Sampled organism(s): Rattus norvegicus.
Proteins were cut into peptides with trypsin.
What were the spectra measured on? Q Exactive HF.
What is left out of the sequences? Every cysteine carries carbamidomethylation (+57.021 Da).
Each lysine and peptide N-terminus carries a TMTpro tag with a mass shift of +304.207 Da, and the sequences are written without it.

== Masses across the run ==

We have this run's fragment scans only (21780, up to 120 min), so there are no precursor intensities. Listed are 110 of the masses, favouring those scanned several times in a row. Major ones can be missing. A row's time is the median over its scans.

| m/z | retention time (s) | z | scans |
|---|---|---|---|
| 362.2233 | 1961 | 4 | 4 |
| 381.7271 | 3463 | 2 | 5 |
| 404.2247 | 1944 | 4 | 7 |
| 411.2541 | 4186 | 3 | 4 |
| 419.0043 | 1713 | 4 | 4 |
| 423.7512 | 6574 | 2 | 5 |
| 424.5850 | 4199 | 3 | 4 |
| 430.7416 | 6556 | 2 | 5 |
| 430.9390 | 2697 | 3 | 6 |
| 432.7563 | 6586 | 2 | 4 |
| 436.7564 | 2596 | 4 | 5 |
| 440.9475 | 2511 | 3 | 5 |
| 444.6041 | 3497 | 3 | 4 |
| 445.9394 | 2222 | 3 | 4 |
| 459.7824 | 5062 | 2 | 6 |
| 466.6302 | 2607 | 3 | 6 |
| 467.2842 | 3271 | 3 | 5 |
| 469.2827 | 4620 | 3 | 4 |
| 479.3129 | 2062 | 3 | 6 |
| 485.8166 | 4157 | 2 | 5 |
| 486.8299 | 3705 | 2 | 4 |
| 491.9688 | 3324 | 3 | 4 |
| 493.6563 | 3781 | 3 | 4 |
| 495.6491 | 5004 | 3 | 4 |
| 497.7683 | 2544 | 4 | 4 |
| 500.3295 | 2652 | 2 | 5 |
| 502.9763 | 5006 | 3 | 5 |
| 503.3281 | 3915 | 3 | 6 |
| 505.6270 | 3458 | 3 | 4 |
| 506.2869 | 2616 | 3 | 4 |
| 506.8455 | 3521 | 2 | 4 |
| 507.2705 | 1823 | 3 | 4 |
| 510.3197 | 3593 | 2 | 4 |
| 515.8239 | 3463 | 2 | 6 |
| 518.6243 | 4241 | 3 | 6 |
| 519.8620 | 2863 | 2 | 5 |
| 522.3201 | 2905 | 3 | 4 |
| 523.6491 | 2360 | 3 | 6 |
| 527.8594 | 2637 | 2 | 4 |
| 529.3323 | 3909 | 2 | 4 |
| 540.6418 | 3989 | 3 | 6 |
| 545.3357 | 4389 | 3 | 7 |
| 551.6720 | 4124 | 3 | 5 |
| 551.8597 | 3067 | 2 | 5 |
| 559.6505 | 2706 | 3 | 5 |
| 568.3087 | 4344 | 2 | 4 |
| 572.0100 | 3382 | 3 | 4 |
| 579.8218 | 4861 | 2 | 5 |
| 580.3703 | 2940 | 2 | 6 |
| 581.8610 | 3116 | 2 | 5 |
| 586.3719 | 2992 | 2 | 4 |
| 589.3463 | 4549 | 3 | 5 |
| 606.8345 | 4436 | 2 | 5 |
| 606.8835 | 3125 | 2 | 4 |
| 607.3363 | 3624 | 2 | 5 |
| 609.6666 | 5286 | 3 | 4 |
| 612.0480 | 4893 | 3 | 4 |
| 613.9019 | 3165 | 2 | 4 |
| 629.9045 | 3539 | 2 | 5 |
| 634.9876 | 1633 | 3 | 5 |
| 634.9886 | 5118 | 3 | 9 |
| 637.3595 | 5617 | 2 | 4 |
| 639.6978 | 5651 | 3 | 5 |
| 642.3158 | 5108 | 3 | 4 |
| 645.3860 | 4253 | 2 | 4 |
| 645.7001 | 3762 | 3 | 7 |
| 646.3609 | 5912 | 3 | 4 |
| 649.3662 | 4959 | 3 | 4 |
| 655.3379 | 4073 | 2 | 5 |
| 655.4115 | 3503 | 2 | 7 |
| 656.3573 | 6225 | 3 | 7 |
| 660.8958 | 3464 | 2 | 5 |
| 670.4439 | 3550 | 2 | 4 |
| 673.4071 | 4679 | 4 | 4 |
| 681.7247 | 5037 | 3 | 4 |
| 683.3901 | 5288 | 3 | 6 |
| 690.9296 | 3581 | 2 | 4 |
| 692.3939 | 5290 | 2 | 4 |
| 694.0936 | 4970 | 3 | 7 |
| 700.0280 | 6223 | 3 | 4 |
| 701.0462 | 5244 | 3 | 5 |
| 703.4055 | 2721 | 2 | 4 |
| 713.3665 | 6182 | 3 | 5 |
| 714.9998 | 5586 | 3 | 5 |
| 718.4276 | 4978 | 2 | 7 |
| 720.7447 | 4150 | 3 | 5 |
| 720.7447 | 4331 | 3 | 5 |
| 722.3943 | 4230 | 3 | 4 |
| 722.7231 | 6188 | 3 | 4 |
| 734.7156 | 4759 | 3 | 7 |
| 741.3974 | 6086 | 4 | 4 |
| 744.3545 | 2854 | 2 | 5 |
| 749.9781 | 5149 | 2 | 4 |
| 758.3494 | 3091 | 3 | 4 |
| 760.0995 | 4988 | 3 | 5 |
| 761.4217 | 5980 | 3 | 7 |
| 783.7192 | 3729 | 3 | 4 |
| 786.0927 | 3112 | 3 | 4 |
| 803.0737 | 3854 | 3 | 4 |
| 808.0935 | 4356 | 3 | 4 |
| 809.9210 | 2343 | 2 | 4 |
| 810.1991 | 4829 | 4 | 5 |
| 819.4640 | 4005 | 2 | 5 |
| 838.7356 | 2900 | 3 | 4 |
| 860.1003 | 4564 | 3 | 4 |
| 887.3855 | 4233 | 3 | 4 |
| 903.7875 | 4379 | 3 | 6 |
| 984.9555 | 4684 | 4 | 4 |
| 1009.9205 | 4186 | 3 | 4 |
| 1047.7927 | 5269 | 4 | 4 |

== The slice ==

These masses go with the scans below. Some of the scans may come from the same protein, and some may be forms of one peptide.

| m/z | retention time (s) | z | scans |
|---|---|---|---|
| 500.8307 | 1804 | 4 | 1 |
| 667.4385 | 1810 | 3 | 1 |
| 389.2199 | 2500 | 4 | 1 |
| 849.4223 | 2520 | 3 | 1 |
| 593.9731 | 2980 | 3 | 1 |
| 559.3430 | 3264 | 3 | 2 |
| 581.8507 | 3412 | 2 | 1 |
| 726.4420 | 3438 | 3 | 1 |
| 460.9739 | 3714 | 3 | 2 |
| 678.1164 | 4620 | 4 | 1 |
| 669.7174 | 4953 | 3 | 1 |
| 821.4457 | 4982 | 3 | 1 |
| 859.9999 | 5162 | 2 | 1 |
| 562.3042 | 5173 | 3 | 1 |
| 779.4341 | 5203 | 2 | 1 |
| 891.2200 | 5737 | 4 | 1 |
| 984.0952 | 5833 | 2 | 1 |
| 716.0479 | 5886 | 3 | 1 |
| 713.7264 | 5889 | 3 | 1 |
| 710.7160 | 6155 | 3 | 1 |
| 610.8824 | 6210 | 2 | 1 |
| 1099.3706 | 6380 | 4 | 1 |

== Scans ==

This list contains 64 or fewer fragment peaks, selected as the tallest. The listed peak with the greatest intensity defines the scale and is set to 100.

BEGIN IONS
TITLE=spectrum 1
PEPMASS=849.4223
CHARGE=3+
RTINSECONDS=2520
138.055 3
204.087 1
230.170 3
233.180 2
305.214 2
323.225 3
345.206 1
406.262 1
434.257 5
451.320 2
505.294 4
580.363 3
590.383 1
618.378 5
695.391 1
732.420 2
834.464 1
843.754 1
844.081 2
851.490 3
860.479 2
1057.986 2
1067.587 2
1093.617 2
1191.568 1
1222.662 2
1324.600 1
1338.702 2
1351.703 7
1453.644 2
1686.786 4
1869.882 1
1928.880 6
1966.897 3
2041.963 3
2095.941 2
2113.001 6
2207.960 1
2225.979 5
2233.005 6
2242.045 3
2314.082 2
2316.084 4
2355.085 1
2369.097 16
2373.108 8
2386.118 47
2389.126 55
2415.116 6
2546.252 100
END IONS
Peak labels:
  451.320 y1
  580.363 y2
  695.391 y3
  851.490 y4
  1093.617 y6
  1222.662 y7
  1351.703 y8
  1686.786 y11
  1928.880 y13
  2041.963 y14
  2113.001 y15
  434.257 b1
  505.294 b2
  618.378 b3
  732.420 b4
  860.479 b5
  1324.600 b9
  1453.644 b10
  1966.897 b14
  2095.941 b15
  834.464 y4-NH3
  406.262 a1
  590.383 a3
  843.754 p-NH3+++
  2546.252 p
  305.214 tag ion
  844.081 p-NH3+++ isotope
Best hit: EAINQGM[Dioxidation]DEELERDEK
ID confidence: fairly confident, 85%
Could also be: something else, doubtful, 15%

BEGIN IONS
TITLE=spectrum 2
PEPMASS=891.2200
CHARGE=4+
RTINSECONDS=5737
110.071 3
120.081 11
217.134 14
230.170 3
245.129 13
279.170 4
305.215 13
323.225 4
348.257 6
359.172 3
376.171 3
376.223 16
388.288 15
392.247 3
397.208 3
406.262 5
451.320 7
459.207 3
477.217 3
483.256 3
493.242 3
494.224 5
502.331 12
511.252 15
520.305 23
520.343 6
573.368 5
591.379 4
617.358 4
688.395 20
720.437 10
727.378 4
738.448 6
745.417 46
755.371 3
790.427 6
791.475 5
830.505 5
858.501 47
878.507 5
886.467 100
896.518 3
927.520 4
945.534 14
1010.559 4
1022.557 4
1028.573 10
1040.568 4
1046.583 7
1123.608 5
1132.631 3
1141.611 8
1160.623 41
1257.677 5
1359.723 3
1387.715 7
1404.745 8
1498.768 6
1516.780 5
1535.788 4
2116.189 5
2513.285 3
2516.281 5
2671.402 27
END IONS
Peak labels:
  279.170 y2
  376.223 y3
  886.467 y8
  2516.281 y21
  392.247 b1
  520.305 b2
  617.358 b3
  688.395 b4
  745.417 b5
  858.501 b6
  945.534 b7
  1046.583 b8
  1160.623 b9
  1257.677 b10
  1404.745 b11
  1535.788 b12
  927.520 b7-H2O
  1028.573 b8-H2O
  1387.715 b11-NH3
  830.505 a6
  1132.631 a9
  217.134 PF-CO internal
  245.129 PF internal
  359.172 NPF internal
  376.171 PFM internal
  397.208 PPTT internal
  477.217 PFMT internal
  502.331 SK-H2O internal
  511.252 PPTTN internal
  520.343 SK internal
  573.368 ASK-H2O internal
  591.379 ASK internal
  738.448 FASK internal
  120.081 imm. F
  305.215 tag ion
Best hit: SQPAGISTNPFMTGSSAFASKPPTTNPFL
ID confidence: confident, 99%

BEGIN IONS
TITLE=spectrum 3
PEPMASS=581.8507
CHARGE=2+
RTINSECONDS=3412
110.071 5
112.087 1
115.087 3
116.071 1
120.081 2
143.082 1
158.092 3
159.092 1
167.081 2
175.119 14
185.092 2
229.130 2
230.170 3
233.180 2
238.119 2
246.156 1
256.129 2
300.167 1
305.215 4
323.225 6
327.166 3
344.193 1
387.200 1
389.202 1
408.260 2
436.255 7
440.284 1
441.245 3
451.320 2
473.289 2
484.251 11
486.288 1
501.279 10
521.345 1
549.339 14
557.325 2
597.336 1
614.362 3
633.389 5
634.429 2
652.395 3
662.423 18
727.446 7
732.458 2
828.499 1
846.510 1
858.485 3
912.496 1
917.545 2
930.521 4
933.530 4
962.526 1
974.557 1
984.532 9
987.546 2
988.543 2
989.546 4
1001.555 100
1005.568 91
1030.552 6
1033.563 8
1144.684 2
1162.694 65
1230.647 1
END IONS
Peak labels:
  175.119 y1
  246.156 y2
  501.279 y5
  614.362 y6
  727.446 y7
  436.255 b1
  549.339 b2
  662.423 b3
  846.510 b5
  917.545 b6
  158.092 y1-NH3
  229.130 y2-NH3
  300.167 y3-NH3
  387.200 y4-NH3
  484.251 y5-NH3
  597.336 y6-NH3
  828.499 b5-H2O
  408.260 a1
  521.345 a2
  634.429 a3
  1162.694 p
  238.119 PSA-H2O internal
  256.129 PSA internal
  327.166 PSAA internal
  112.087 imm. R-NH3
  305.215 tag ion
Best hit: MLIPSAAR
ID confidence: confident, 99%

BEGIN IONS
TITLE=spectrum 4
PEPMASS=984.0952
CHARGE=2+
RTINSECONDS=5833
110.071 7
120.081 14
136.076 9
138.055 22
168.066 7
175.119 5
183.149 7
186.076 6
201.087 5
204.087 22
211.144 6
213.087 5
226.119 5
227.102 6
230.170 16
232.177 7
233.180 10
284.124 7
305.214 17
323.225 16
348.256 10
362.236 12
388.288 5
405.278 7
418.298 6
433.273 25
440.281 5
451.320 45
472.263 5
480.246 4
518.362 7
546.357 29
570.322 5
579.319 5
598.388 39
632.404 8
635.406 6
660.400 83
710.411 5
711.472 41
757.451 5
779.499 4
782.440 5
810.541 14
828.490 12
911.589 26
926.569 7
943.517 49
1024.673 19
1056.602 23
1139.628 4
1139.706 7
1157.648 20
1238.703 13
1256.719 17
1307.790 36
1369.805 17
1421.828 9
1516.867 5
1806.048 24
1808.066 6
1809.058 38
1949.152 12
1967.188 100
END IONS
Peak labels:
  451.320 y1
  598.388 y2
  711.472 y3
  810.541 y4
  911.589 y5
  1024.673 y6
  1139.706 y7
  1307.790 y9
  1421.828 y10
  362.236 b1
  433.273 b2
  546.357 b3
  660.400 b4
  757.451 b5
  828.490 b6
  943.517 b7
  1056.602 b8
  1157.648 b9
  1256.719 b10
  1369.805 b11
  1516.867 b12
  1139.628 b9-H2O
  1238.703 b10-H2O
  405.278 a2
  518.362 a3
  632.404 a4
  1967.188 p
  284.124 PAD internal
  120.081 imm. F
  305.214 tag ion
Best hit: GALNPADITVLFK
ID confidence: confident, 99%

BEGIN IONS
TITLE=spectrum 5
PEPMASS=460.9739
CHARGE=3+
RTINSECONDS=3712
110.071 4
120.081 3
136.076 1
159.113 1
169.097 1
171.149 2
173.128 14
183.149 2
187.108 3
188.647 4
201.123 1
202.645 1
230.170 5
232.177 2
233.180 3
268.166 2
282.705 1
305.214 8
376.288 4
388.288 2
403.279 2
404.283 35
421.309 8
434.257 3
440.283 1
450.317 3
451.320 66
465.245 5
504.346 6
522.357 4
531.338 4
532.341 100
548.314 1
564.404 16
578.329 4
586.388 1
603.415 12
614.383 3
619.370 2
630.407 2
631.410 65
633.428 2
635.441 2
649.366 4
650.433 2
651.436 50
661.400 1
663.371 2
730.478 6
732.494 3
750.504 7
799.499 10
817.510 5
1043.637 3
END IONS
Peak labels:
  451.320 y1
  564.404 y2
  282.705 y2++
  651.436 y3
  750.504 y4
  404.283 b1
  532.341 b2
  631.410 b3
  730.478 b4
  817.510 b5
  633.428 y3-H2O
  732.494 y4-H2O
  614.383 b3-NH3
  799.499 b5-H2O
  376.288 a1
  504.346 a2
  603.415 a3
  159.113 VS-CO internal
  169.097 VS-H2O internal
  173.128 SI-CO internal
  187.108 VS internal
  201.123 SI internal
  305.214 tag ion
Best hit: VQVVSIK
ID confidence: confident, 99%

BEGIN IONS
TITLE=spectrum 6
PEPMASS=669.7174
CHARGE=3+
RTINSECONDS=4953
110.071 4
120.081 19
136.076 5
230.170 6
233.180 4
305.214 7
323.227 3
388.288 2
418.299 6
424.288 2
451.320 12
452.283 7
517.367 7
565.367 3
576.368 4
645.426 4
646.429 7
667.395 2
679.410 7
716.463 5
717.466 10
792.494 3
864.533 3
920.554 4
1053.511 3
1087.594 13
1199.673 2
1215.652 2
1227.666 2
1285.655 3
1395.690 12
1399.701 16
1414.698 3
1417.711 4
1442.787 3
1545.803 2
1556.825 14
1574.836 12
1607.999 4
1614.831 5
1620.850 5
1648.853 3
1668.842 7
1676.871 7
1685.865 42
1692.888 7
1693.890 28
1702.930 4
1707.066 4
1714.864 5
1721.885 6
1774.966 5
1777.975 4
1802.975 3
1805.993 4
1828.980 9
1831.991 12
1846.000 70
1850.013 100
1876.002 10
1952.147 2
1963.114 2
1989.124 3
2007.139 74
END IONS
Peak labels: nothing assigned
Best hit: unknown

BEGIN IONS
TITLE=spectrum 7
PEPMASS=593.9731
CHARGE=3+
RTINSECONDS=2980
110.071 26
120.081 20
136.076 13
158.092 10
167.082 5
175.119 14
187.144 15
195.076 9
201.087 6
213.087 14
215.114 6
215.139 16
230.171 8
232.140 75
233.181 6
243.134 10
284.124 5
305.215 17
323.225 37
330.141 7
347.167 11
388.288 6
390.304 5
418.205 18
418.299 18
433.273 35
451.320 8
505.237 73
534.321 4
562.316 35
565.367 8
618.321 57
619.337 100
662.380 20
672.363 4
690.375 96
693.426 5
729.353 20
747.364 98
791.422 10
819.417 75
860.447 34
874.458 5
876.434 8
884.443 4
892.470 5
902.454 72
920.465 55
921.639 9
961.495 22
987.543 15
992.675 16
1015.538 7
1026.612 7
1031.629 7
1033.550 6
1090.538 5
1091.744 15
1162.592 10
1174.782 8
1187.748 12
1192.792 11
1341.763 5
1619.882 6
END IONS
Peak labels:
  175.119 y1
  232.140 y2
  347.167 y3
  418.205 y4
  505.237 y5
  618.321 y6
  747.364 y7
  860.447 y8
  961.495 y9
  1090.538 y10
  433.273 b1
  562.316 b2
  619.337 b3
  690.375 b4
  819.417 b5
  920.465 b6
  1033.550 b7
  1162.592 b8
  158.092 y1-NH3
  215.114 y2-NH3
  330.141 y3-NH3
  729.353 y7-H2O
  672.363 b4-H2O
  902.454 b6-H2O
  1015.538 b7-H2O
  534.321 a2
  662.380 a4
  791.422 a5
  892.470 a6
  187.144 TL-CO internal
  201.087 AE internal
  215.139 TL internal
  243.134 LE internal
  305.215 tag ion
Best hit: QEGAETLELSADGR
ID confidence: confident, 99%

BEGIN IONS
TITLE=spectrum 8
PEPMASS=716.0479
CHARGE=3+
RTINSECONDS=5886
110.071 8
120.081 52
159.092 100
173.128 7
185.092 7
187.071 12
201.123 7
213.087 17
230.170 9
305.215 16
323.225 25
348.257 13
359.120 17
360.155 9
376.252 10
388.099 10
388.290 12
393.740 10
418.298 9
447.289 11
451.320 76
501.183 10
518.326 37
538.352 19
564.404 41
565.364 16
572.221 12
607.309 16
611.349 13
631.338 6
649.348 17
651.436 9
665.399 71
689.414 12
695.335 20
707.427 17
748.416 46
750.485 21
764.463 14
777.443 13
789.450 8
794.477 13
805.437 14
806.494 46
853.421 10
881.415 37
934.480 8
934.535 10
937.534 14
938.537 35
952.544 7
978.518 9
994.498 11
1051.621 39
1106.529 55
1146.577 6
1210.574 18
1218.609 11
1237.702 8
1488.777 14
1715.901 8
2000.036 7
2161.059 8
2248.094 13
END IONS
Peak labels:
  451.320 y1
  564.404 y2
  750.485 y3
  695.335 b3
  881.415 b4
  994.498 b5
  1210.574 b7
  631.338 b3-CH4SO
  1146.577 b7-CH4SO
  853.421 a4
  159.092 imm. W
  305.215 tag ion
Best hit: M[Oxidation]ENWLSEWWLK
ID confidence: confident, 99%

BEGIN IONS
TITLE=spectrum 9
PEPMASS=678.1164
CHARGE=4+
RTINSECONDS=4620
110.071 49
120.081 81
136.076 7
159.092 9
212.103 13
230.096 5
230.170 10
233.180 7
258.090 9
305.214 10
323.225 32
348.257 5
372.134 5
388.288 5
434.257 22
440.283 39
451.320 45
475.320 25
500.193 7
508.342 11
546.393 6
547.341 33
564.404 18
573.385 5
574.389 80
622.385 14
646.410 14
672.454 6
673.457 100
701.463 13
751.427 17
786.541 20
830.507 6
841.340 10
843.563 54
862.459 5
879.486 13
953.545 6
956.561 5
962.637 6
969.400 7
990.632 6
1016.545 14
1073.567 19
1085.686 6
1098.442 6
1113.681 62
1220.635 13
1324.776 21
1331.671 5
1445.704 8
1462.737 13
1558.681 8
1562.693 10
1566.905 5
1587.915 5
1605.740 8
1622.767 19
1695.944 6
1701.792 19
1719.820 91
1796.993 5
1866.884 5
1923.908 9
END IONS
Peak labels:
  451.320 y1
  508.342 y2
  622.385 y3
  751.427 y4
  879.486 y5
  1016.545 y6
  1073.567 y7
  1220.635 y8
  1462.737 y10
  1622.767 y11
  1719.820 y12
  1866.884 y13
  1923.908 y14
  475.320 b2
  574.389 b3
  673.457 b4
  786.541 b5
  843.563 b6
  990.632 b7
  862.459 y5-NH3
  1331.671 y9-NH3
  1445.704 y10-NH3
  1605.740 y11-NH3
  546.393 a3
  962.637 a7
  230.096 PC-CO internal
  258.090 PC internal
  372.134 PCN internal
  500.193 PCNQ internal
  110.071 imm. H
  120.081 imm. F
  305.214 tag ion
Best hit: GLVVLGFPCNQFGHQENGK
ID confidence: confident, 99%

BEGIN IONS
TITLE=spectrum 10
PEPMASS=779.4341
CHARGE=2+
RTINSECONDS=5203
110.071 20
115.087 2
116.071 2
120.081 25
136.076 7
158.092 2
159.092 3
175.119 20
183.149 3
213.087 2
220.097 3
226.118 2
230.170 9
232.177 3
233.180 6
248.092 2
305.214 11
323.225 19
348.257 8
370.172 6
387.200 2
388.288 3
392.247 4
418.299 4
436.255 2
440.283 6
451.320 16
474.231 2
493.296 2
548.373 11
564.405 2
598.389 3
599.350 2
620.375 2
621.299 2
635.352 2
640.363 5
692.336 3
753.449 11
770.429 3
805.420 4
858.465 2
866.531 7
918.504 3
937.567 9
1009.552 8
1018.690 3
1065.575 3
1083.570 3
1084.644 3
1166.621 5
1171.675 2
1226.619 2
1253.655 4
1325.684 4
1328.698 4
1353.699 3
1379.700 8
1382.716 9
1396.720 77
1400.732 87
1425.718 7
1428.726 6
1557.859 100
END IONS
Peak labels:
  175.119 y1
  387.200 y3
  474.231 y4
  621.299 y5
  692.336 y6
  805.420 y7
  918.504 y8
  1065.575 y9
  1166.621 y10
  392.247 b1
  493.296 b2
  640.363 b3
  753.449 b4
  866.531 b5
  937.567 b6
  1084.644 b7
  1171.675 b8
  158.092 y1-NH3
  370.172 y3-NH3
  770.429 p-H2O++
  1557.859 p
  120.081 imm. F
  305.214 tag ion
Best hit: STFLLAFSPDR
ID confidence: confident, 99%

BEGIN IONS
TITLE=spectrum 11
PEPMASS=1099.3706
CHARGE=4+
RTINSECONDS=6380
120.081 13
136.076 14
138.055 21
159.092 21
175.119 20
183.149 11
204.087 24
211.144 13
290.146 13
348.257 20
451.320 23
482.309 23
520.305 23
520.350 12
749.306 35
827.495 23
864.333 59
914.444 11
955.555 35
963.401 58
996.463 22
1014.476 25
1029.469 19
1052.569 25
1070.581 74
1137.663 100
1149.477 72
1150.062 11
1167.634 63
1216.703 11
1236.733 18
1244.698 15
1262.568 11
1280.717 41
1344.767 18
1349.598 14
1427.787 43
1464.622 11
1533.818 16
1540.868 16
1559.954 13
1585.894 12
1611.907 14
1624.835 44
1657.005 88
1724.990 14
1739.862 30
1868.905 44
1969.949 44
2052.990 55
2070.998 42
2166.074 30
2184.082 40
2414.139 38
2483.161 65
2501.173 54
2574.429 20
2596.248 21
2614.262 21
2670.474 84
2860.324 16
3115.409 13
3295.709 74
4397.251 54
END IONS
Peak labels:
  175.119 y1
  482.309 y4
  1137.663 y11
  1236.733 y12
  1559.954 y15
  1657.005 y16
  2670.474 y27
  520.305 b2
  827.495 b5
  955.555 b6
  1070.581 b7
  1167.634 b8
  1280.717 b9
  1427.787 b10
  1540.868 b11
  1611.907 b12
  1724.990 b13
  1052.569 b7-H2O
  520.350 PPLLV internal
  120.081 imm. F
Best hit: NTPPLQDPLFLAIPPPVSSSSSTSPPLLVPLSSVATPPLR
ID confidence: fairly confident, 90%

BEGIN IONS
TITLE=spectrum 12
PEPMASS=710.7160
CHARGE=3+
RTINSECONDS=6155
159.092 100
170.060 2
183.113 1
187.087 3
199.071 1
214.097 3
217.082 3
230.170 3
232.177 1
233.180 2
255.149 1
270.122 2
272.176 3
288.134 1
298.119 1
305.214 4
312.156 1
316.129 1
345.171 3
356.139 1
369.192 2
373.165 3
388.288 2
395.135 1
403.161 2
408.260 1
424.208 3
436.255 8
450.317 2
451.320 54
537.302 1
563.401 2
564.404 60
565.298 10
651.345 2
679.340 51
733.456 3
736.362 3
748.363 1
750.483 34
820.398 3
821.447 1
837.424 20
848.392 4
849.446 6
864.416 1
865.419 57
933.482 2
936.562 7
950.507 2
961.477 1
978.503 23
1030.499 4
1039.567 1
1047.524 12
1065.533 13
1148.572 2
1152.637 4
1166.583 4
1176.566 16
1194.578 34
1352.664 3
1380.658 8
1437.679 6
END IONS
Relative to scan 8, this peptide measures about 16.00 Da lighter. Shared peaks include scan 8's y1, y2 and y3. Shifted by that mass: that scan's b3 to 679.340, b4 to 865.419, b5 to 978.503, b7 to 1194.578.
Peak labels:
  451.320 y1
  564.404 y2
  750.483 y3
  936.562 y4
  1152.637 y6
  436.255 b1
  565.298 b2
  679.340 b3
  865.419 b4
  978.503 b5
  1065.533 b6
  1194.578 b7
  1380.658 b8
  733.456 y3-NH3
  848.392 b4-NH3
  961.477 b5-NH3
  1047.524 b6-H2O
  1176.566 b7-H2O
  408.260 a1
  537.302 a2
  651.345 a3
  837.424 a4
  950.507 a5
  1166.583 a7
  1352.664 a8
  199.071 SE-H2O internal
  217.082 SE internal
  288.134 EW-CO internal
  298.119 EW-H2O internal
  316.129 EW internal
  345.171 WW-CO internal
  373.165 WW internal
  403.161 SEW internal
  159.092 imm. W
  305.214 tag ion
Best hit: MENWLSEWWLK
ID confidence: confident, 99%

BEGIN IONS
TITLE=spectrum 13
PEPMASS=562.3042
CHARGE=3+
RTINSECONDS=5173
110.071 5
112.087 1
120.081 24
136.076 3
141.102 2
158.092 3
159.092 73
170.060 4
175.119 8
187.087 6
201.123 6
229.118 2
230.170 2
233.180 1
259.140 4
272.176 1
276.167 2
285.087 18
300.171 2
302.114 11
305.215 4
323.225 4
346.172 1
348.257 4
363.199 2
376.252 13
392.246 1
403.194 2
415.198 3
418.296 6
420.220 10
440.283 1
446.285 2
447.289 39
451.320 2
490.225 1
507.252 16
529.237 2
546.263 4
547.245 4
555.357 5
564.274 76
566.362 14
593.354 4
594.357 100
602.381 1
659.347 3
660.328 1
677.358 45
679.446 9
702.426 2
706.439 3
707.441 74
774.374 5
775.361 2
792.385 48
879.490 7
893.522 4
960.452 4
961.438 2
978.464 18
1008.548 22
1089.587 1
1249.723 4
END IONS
Peak labels:
  175.119 y1
  276.167 y2
  363.199 y3
  420.220 y4
  507.252 y5
  564.274 y6
  677.358 y7
  792.385 y8
  978.464 y9
  376.252 b1
  447.289 b2
  594.357 b3
  707.441 b4
  893.522 b5
  1008.548 b6
  158.092 y1-NH3
  259.140 y2-NH3
  346.172 y3-NH3
  403.194 y4-NH3
  490.225 y5-NH3
  546.263 y6-H2O
  547.245 y6-NH3
  659.347 y7-H2O
  660.328 y7-NH3
  774.374 y8-H2O
  775.361 y8-NH3
  960.452 y9-H2O
  961.438 y9-NH3
  348.257 a1
  566.362 a3
  679.446 a4
  201.123 DL-CO internal
  229.118 DL internal
  272.176 LW-CO internal
  300.171 LW internal
  302.114 WD internal
  415.198 LWD internal
  112.087 imm. R-NH3
  120.081 imm. F
  159.092 imm. W
  305.215 tag ion
Best hit: AAFLWDLGSGSTR
ID confidence: confident, 99%

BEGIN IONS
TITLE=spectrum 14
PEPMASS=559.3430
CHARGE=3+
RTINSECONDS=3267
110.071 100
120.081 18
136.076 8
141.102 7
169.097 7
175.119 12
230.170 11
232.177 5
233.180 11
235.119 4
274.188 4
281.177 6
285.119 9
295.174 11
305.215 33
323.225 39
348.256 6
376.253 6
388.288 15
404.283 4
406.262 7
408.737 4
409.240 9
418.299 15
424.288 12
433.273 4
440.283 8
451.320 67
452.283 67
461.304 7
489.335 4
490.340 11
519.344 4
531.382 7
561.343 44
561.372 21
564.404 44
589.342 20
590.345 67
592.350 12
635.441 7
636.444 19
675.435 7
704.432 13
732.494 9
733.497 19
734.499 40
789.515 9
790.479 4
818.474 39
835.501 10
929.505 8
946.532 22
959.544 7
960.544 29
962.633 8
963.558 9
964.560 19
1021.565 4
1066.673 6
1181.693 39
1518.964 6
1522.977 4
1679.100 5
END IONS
Peak labels:
  451.320 y1
  564.404 y2
  635.441 y3
  732.494 y4
  452.283 b1
  589.342 b2
  295.174 b2++
  408.737 b4++
  424.288 a1
  561.343 a2
  110.071 imm. H
  120.081 imm. F
  305.215 tag ion
Best hit: FHINQPALK
ID confidence: confident, 99%

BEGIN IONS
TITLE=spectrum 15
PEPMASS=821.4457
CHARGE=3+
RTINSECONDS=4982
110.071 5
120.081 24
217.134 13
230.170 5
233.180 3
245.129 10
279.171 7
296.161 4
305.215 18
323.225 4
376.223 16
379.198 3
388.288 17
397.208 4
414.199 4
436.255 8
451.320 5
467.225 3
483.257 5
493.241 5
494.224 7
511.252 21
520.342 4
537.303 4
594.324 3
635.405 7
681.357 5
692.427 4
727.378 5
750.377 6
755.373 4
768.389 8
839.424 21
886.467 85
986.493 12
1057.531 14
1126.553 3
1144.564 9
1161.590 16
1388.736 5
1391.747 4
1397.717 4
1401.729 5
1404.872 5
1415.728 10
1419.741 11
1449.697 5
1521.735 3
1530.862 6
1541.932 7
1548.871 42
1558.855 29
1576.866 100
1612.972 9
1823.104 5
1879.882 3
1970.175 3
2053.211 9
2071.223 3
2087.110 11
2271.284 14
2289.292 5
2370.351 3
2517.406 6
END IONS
Relative to scan 2, the neutral mass is about 1099.54 Da lighter. The peaks in common include scan 2's y2, y3 and y8. Shifted by that mass: that scan's b12 to 436.255 (b1 here).
Peak labels:
  279.171 y2
  376.223 y3
  886.467 y8
  436.255 b1
  537.303 b2
  594.324 b3
  681.357 b4
  768.389 b5
  839.424 b6
  986.493 b7
  1057.531 b8
  1144.564 b9
  1576.866 b10
  2087.110 b15
  750.377 b5-H2O
  1126.553 b9-H2O
  1558.855 b10-H2O
  1548.871 a10
  217.134 PF-CO internal
  245.129 PF internal
  296.161 PPT internal
  397.208 PPTT internal
  414.199 PTTN internal
  511.252 PPTTN internal
  520.342 SK internal
  120.081 imm. F
  305.215 tag ion
Best hit: MTGSSAFASKPPTTNPFL
ID confidence: confident, 99%

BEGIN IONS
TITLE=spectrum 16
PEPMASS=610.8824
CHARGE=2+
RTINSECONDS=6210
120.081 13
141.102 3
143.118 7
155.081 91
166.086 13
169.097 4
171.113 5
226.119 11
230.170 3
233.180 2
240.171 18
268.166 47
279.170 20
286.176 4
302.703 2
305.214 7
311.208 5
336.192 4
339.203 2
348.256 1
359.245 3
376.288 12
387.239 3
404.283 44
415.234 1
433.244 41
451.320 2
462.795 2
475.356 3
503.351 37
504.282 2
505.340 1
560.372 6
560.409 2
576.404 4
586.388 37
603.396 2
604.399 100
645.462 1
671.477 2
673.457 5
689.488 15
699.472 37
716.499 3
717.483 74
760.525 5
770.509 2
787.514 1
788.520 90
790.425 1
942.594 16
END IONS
Peak labels:
  166.086 y1
  279.170 y2
  336.192 y3
  433.244 y4
  504.282 y5
  404.283 b1
  503.351 b2
  604.399 b3
  717.483 b4
  788.520 b5
  942.594 b7
  415.234 y4-H2O
  586.388 b3-H2O
  699.472 b4-H2O
  770.509 b5-H2O
  376.288 a1
  475.356 a2
  576.404 a3
  689.488 a4
  760.525 a5
  141.102 AP-CO internal
  143.118 GL-CO internal
  155.081 PG internal
  169.097 AP internal
  171.113 GL internal
  226.119 APG internal
  268.166 PGL internal
  286.176 TIA internal
  339.203 IAPG internal
  120.081 imm. F
  305.214 tag ion
Best hit: VVTIAPGLF
ID confidence: confident, 99%

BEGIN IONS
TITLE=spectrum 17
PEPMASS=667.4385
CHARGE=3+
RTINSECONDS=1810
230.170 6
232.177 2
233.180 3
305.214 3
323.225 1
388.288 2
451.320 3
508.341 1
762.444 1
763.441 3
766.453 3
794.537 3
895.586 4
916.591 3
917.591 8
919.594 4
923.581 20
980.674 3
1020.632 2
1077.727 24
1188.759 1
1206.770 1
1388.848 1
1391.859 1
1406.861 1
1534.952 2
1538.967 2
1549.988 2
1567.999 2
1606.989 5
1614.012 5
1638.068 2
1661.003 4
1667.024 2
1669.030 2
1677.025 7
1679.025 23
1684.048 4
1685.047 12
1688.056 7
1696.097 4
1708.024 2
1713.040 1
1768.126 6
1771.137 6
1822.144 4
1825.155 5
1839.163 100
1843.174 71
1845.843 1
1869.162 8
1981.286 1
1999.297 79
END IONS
Peak labels:
  451.320 y1
  980.674 y3
  1077.727 y4
  1206.770 y5
  794.537 b2
  923.581 b3
  1020.632 b4
  1549.988 b6
  1188.759 y5-H2O
  895.586 a3
  305.214 tag ion
Best hit: GKEPPKK
ID confidence: fairly confident, 90%

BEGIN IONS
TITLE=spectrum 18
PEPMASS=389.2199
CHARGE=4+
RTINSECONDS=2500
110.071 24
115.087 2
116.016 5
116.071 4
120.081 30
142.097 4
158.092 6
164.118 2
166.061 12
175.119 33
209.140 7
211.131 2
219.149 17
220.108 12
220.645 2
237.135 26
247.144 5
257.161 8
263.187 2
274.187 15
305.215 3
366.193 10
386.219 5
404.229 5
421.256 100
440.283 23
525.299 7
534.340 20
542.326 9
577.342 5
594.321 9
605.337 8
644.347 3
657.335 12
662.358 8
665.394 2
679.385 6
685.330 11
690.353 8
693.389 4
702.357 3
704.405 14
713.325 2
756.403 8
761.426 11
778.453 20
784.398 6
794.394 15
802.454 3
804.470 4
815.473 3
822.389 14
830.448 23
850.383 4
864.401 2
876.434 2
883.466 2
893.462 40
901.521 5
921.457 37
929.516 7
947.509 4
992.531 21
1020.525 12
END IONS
Peak labels:
  175.119 y1
  274.187 y2
  421.256 y3
  211.131 y3++
  534.340 y4
  704.405 b3
  761.426 b4
  921.457 b5
  1020.525 b6
  158.092 y1-NH3
  257.161 y2-NH3
  404.229 y3-NH3
  893.462 a5
  992.531 a6
  219.149 FV-CO internal
  247.144 FV internal
  110.071 imm. H
  120.081 imm. F
  305.215 tag ion
Best hit: VHYGCVIFVR
ID confidence: confident, 99%

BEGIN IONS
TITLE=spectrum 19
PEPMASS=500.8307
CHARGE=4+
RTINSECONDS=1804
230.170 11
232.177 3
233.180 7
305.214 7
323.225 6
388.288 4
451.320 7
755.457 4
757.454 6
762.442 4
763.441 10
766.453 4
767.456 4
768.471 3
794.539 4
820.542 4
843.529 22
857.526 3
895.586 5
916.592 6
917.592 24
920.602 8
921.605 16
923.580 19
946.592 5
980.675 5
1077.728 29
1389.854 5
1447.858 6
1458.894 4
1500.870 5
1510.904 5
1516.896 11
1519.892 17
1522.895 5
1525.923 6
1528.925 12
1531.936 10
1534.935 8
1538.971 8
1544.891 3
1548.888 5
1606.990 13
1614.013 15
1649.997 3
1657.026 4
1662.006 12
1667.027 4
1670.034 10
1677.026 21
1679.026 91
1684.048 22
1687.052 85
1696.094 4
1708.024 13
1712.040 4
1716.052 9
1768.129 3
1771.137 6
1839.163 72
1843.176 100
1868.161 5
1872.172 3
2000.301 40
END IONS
The same neutral mass as scan 17, in a different charge state and at about the same time. Shared peaks include that scan's b2, b3, y1, y3 and y4.
Peak labels:
  451.320 y1
  980.675 y3
  1077.728 y4
  794.539 b2
  923.580 b3
  895.586 a3
  2000.301 p
  305.214 tag ion
Best hit: GKEPPKK
ID confidence: fairly confident, 90%

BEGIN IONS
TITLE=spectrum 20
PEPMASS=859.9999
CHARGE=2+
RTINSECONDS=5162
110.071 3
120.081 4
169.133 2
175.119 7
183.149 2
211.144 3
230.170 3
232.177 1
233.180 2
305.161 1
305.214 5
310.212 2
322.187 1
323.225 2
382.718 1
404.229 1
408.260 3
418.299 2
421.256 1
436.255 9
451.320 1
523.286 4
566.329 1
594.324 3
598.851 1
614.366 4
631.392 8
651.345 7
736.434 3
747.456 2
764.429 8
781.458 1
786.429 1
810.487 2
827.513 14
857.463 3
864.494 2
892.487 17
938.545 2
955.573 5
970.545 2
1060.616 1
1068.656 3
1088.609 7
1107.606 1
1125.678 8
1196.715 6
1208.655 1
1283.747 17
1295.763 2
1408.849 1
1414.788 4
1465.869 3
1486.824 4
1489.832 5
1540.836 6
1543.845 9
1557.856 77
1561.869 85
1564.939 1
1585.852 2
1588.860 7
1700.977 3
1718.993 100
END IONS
Peak labels:
  175.119 y1
  322.187 y2
  421.256 y3
  631.392 y5
  827.513 y7
  955.573 y8
  1068.656 y9
  1125.678 y10
  1196.715 y11
  1283.747 y12
  436.255 b1
  523.286 b2
  594.324 b3
  651.345 b4
  764.429 b5
  892.487 b6
  1088.609 b8
  305.161 y2-NH3
  404.229 y3-NH3
  614.366 y5-NH3
  810.487 y7-NH3
  938.545 y8-NH3
  408.260 a1
  566.329 a3
  736.434 a5
  864.494 a6
  1060.616 a8
  1718.993 p
  310.212 VPI internal
  120.081 imm. F
  305.214 tag ion
Best hit: MSAGLQPVPIVFR
ID confidence: confident, 99%

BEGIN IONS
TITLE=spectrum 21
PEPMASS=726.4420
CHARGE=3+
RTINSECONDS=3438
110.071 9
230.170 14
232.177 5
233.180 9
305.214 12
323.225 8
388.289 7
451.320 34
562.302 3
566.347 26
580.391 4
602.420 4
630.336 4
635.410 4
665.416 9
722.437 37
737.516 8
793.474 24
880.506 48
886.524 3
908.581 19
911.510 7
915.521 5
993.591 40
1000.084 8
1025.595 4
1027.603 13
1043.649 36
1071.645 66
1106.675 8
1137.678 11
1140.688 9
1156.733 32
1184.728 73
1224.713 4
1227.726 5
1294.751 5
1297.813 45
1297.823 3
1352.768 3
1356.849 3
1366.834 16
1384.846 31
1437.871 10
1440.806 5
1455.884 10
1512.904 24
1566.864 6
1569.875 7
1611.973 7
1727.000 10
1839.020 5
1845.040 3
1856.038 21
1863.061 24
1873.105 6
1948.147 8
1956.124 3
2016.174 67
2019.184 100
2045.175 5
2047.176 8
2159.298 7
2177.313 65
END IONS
Peak labels:
  451.320 y1
  566.347 y2
  665.416 y3
  722.437 y4
  793.474 y5
  880.506 y6
  993.591 y7
  1106.675 y8
  1440.806 y11
  737.516 b1
  908.581 b3
  1071.645 b4
  1184.728 b5
  1297.813 b6
  1384.846 b7
  1455.884 b8
  1512.904 b9
  1611.973 b10
  1727.000 b11
  1366.834 b7-H2O
  1437.871 b8-H2O
  1043.649 a4
  1156.733 a5
  1356.849 a7
  2177.313 p
  305.214 tag ion
Best hit: KGNYILSAGVDK
ID confidence: confident, 99%

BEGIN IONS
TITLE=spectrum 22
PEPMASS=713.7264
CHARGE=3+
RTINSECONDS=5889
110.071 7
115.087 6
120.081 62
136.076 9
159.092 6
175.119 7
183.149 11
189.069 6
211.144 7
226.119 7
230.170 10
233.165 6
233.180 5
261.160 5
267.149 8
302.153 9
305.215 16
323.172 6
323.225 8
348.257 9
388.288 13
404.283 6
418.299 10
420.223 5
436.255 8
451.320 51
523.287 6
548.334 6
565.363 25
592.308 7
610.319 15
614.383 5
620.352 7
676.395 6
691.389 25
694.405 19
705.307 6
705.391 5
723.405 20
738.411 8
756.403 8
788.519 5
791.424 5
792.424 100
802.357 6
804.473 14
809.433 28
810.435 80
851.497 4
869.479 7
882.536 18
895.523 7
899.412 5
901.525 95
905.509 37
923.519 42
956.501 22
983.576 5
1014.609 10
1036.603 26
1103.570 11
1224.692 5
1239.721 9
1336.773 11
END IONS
Peak labels:
  451.320 y1
  565.363 y2
  694.405 y3
  809.433 y4
  956.501 y5
  1103.570 y6
  436.255 b1
  523.287 b2
  610.319 b3
  723.405 b4
  810.435 b5
  923.519 b6
  1036.603 b7
  548.334 y2-NH3
  676.395 y3-H2O
  791.424 y4-H2O
  592.308 b3-H2O
  705.391 b4-H2O
  792.424 b5-H2O
  905.509 b6-H2O
  895.523 a6
  233.165 LF-CO internal
  261.160 LF internal
  120.081 imm. F
  305.215 tag ion
Best hit: MSSLSILFFDENK
ID confidence: confident, 99%

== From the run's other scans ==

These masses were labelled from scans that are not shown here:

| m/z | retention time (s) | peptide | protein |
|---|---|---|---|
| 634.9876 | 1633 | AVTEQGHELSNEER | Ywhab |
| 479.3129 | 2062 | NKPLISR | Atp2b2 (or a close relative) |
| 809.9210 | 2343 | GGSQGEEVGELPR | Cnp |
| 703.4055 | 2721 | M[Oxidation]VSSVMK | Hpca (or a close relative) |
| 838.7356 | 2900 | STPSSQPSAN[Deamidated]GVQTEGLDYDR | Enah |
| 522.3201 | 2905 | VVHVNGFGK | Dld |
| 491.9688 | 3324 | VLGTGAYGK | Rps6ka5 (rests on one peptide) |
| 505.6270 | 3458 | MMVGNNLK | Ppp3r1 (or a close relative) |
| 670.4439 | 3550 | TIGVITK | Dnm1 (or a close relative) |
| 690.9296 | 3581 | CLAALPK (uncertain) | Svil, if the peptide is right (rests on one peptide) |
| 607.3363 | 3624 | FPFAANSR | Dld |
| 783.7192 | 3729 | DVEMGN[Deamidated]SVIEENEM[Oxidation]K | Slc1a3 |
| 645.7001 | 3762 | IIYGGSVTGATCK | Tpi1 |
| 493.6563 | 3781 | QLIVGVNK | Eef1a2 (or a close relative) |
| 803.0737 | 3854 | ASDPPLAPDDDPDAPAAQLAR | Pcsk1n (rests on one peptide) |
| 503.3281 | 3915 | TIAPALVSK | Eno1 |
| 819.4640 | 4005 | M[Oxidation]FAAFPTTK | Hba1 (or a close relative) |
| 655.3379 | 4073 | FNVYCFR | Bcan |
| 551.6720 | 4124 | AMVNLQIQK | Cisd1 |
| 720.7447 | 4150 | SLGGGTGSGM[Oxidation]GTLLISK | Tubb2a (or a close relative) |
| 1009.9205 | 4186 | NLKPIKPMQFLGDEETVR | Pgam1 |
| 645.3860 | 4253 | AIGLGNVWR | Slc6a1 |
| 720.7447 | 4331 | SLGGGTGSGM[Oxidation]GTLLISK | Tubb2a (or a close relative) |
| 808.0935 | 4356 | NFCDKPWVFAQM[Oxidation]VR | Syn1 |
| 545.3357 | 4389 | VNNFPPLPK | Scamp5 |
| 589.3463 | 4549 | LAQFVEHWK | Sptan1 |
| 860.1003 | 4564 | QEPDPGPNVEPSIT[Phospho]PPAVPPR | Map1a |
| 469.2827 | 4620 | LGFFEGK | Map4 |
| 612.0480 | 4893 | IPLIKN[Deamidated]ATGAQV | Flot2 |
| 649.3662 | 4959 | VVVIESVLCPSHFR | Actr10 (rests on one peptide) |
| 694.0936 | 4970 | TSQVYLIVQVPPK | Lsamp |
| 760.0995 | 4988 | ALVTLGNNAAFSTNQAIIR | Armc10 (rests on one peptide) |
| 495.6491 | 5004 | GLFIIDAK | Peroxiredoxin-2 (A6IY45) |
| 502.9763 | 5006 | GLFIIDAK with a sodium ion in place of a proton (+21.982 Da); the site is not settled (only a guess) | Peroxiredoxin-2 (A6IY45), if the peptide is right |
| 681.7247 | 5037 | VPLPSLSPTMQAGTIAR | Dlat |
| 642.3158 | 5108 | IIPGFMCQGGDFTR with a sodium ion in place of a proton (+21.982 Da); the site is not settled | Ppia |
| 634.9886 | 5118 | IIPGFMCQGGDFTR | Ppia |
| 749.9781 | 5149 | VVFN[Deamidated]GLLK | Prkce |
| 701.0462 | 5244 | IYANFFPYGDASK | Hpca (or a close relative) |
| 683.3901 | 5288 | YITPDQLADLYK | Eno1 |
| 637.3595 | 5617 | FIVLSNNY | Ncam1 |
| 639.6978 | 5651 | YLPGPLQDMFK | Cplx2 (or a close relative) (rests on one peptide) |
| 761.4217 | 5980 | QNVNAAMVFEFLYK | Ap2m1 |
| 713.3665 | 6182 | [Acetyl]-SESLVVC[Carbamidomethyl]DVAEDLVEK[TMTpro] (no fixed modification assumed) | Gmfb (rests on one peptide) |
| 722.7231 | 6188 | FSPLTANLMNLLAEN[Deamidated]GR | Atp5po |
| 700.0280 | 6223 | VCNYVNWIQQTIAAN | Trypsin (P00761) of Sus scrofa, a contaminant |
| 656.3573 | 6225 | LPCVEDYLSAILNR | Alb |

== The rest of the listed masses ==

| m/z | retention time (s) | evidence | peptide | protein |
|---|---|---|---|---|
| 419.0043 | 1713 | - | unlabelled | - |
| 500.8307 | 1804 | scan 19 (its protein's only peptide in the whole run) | GKEPPKK | Hnrnpdl (rests on one peptide) |
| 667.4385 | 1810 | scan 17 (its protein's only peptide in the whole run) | GKEPPKK | Hnrnpdl (rests on one peptide) |
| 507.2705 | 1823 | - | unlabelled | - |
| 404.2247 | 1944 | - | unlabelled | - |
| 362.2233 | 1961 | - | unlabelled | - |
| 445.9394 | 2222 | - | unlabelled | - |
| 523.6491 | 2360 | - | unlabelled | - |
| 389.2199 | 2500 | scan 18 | VHYGCVIFVR | Slc17a7 (or a close relative) |
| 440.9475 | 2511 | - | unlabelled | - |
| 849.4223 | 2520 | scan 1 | EAINQGM[Dioxidation]DEELERDEK | Pdhb |
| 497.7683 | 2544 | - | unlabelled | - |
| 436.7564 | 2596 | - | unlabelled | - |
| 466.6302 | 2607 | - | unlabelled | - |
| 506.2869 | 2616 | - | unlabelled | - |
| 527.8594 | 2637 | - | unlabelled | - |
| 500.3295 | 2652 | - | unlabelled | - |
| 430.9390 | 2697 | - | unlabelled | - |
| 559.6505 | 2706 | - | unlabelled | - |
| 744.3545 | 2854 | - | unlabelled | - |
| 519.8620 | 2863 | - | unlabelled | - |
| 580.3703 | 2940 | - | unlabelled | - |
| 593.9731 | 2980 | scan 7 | QEGAETLELSADGR | Slc17a7 |
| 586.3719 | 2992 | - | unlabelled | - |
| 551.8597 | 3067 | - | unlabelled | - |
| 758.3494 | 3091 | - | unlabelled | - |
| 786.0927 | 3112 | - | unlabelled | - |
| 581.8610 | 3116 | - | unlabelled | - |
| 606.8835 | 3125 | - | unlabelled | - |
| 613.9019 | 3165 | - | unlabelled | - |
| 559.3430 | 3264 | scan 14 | FHINQPALK | Atad1 |
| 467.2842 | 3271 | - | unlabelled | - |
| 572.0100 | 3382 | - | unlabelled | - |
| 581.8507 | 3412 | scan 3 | MLIPSAAR | Slc17a7 (or a close relative) |
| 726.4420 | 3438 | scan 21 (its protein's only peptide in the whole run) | KGNYILSAGVDK | Tbl1x (rests on one peptide) |
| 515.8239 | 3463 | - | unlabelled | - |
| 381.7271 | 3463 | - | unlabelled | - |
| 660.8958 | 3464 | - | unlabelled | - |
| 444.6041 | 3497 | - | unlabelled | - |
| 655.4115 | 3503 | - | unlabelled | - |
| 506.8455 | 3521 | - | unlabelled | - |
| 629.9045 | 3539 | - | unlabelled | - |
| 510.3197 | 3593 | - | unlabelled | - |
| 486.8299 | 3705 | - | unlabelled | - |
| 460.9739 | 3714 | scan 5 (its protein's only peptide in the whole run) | VQVVSIK | Gna13 (rests on one peptide) |
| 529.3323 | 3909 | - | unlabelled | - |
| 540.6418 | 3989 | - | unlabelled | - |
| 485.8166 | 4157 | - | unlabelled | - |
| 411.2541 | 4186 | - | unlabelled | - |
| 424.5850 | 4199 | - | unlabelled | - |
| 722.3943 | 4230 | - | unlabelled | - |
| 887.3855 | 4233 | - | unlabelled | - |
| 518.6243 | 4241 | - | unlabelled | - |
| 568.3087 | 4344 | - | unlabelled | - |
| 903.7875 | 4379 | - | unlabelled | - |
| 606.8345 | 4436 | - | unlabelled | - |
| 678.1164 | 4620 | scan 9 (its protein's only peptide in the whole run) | GLVVLGFPCNQFGHQENGK | Gpx1 (rests on one peptide) |
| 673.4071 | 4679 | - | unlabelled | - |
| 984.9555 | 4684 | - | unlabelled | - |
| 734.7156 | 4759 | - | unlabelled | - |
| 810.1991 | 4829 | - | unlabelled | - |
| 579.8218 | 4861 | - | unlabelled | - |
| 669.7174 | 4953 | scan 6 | unlabelled | - |
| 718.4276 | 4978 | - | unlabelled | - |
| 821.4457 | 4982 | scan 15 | MTGSSAFASKPPTTNPFL | Agfg2 |
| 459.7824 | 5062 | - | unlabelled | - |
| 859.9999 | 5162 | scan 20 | MSAGLQPVPIVFR | Pdhb |
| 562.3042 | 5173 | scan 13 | AAFLWDLGSGSTR | Lama1 |
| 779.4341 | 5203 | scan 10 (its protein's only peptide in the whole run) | STFLLAFSPDR | Ambra1 (rests on one peptide) |
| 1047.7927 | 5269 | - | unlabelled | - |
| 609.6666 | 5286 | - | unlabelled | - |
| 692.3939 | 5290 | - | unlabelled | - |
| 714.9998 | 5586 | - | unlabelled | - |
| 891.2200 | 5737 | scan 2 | SQPAGISTNPFMTGSSAFASKPPTTNPFL | Agfg2 |
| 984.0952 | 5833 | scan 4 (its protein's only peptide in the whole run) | GALNPADITVLFK | Nelfcd (rests on one peptide) |
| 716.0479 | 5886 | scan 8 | M[Oxidation]ENWLSEWWLK | Crat |
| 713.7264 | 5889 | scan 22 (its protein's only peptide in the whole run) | MSSLSILFFDENK | Bmp3 (rests on one peptide) |
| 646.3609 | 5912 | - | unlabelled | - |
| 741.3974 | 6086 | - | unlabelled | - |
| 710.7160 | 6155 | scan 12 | MENWLSEWWLK | Crat |
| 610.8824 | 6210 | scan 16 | VVTIAPGLF | Hsd17b10 |
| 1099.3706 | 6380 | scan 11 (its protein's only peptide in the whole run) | NTPPLQDPLFLAIPPPVSSSSSTSPPLLVPLSSVATPPLR | Prr36 (rests on one peptide) |
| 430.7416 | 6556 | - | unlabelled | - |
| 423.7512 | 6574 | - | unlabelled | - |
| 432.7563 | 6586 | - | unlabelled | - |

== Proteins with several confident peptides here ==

- Scans 1 and 20: 2 peptides of Pyruvate dehydrogenase E1 component subunit beta, mitochondrial (Pdhb, P49432). These scans cover residues 37-52 and 133-145 of its 359 residues.
- Scans 2 and 15: 2 peptides of ArfGAP with FG repeats 2 (Agfg2, A0A8I6GAX8). These scans cover residues 458-486 of its 486 residues.
- Scans 3, 7 and 18: 3 peptides of Vesicular glutamate transporter 1 (Slc17a7, Q62634). These scans cover residues 27-40 and 159-176 of its 560 residues. 2 of the peptides could also come from a close relative.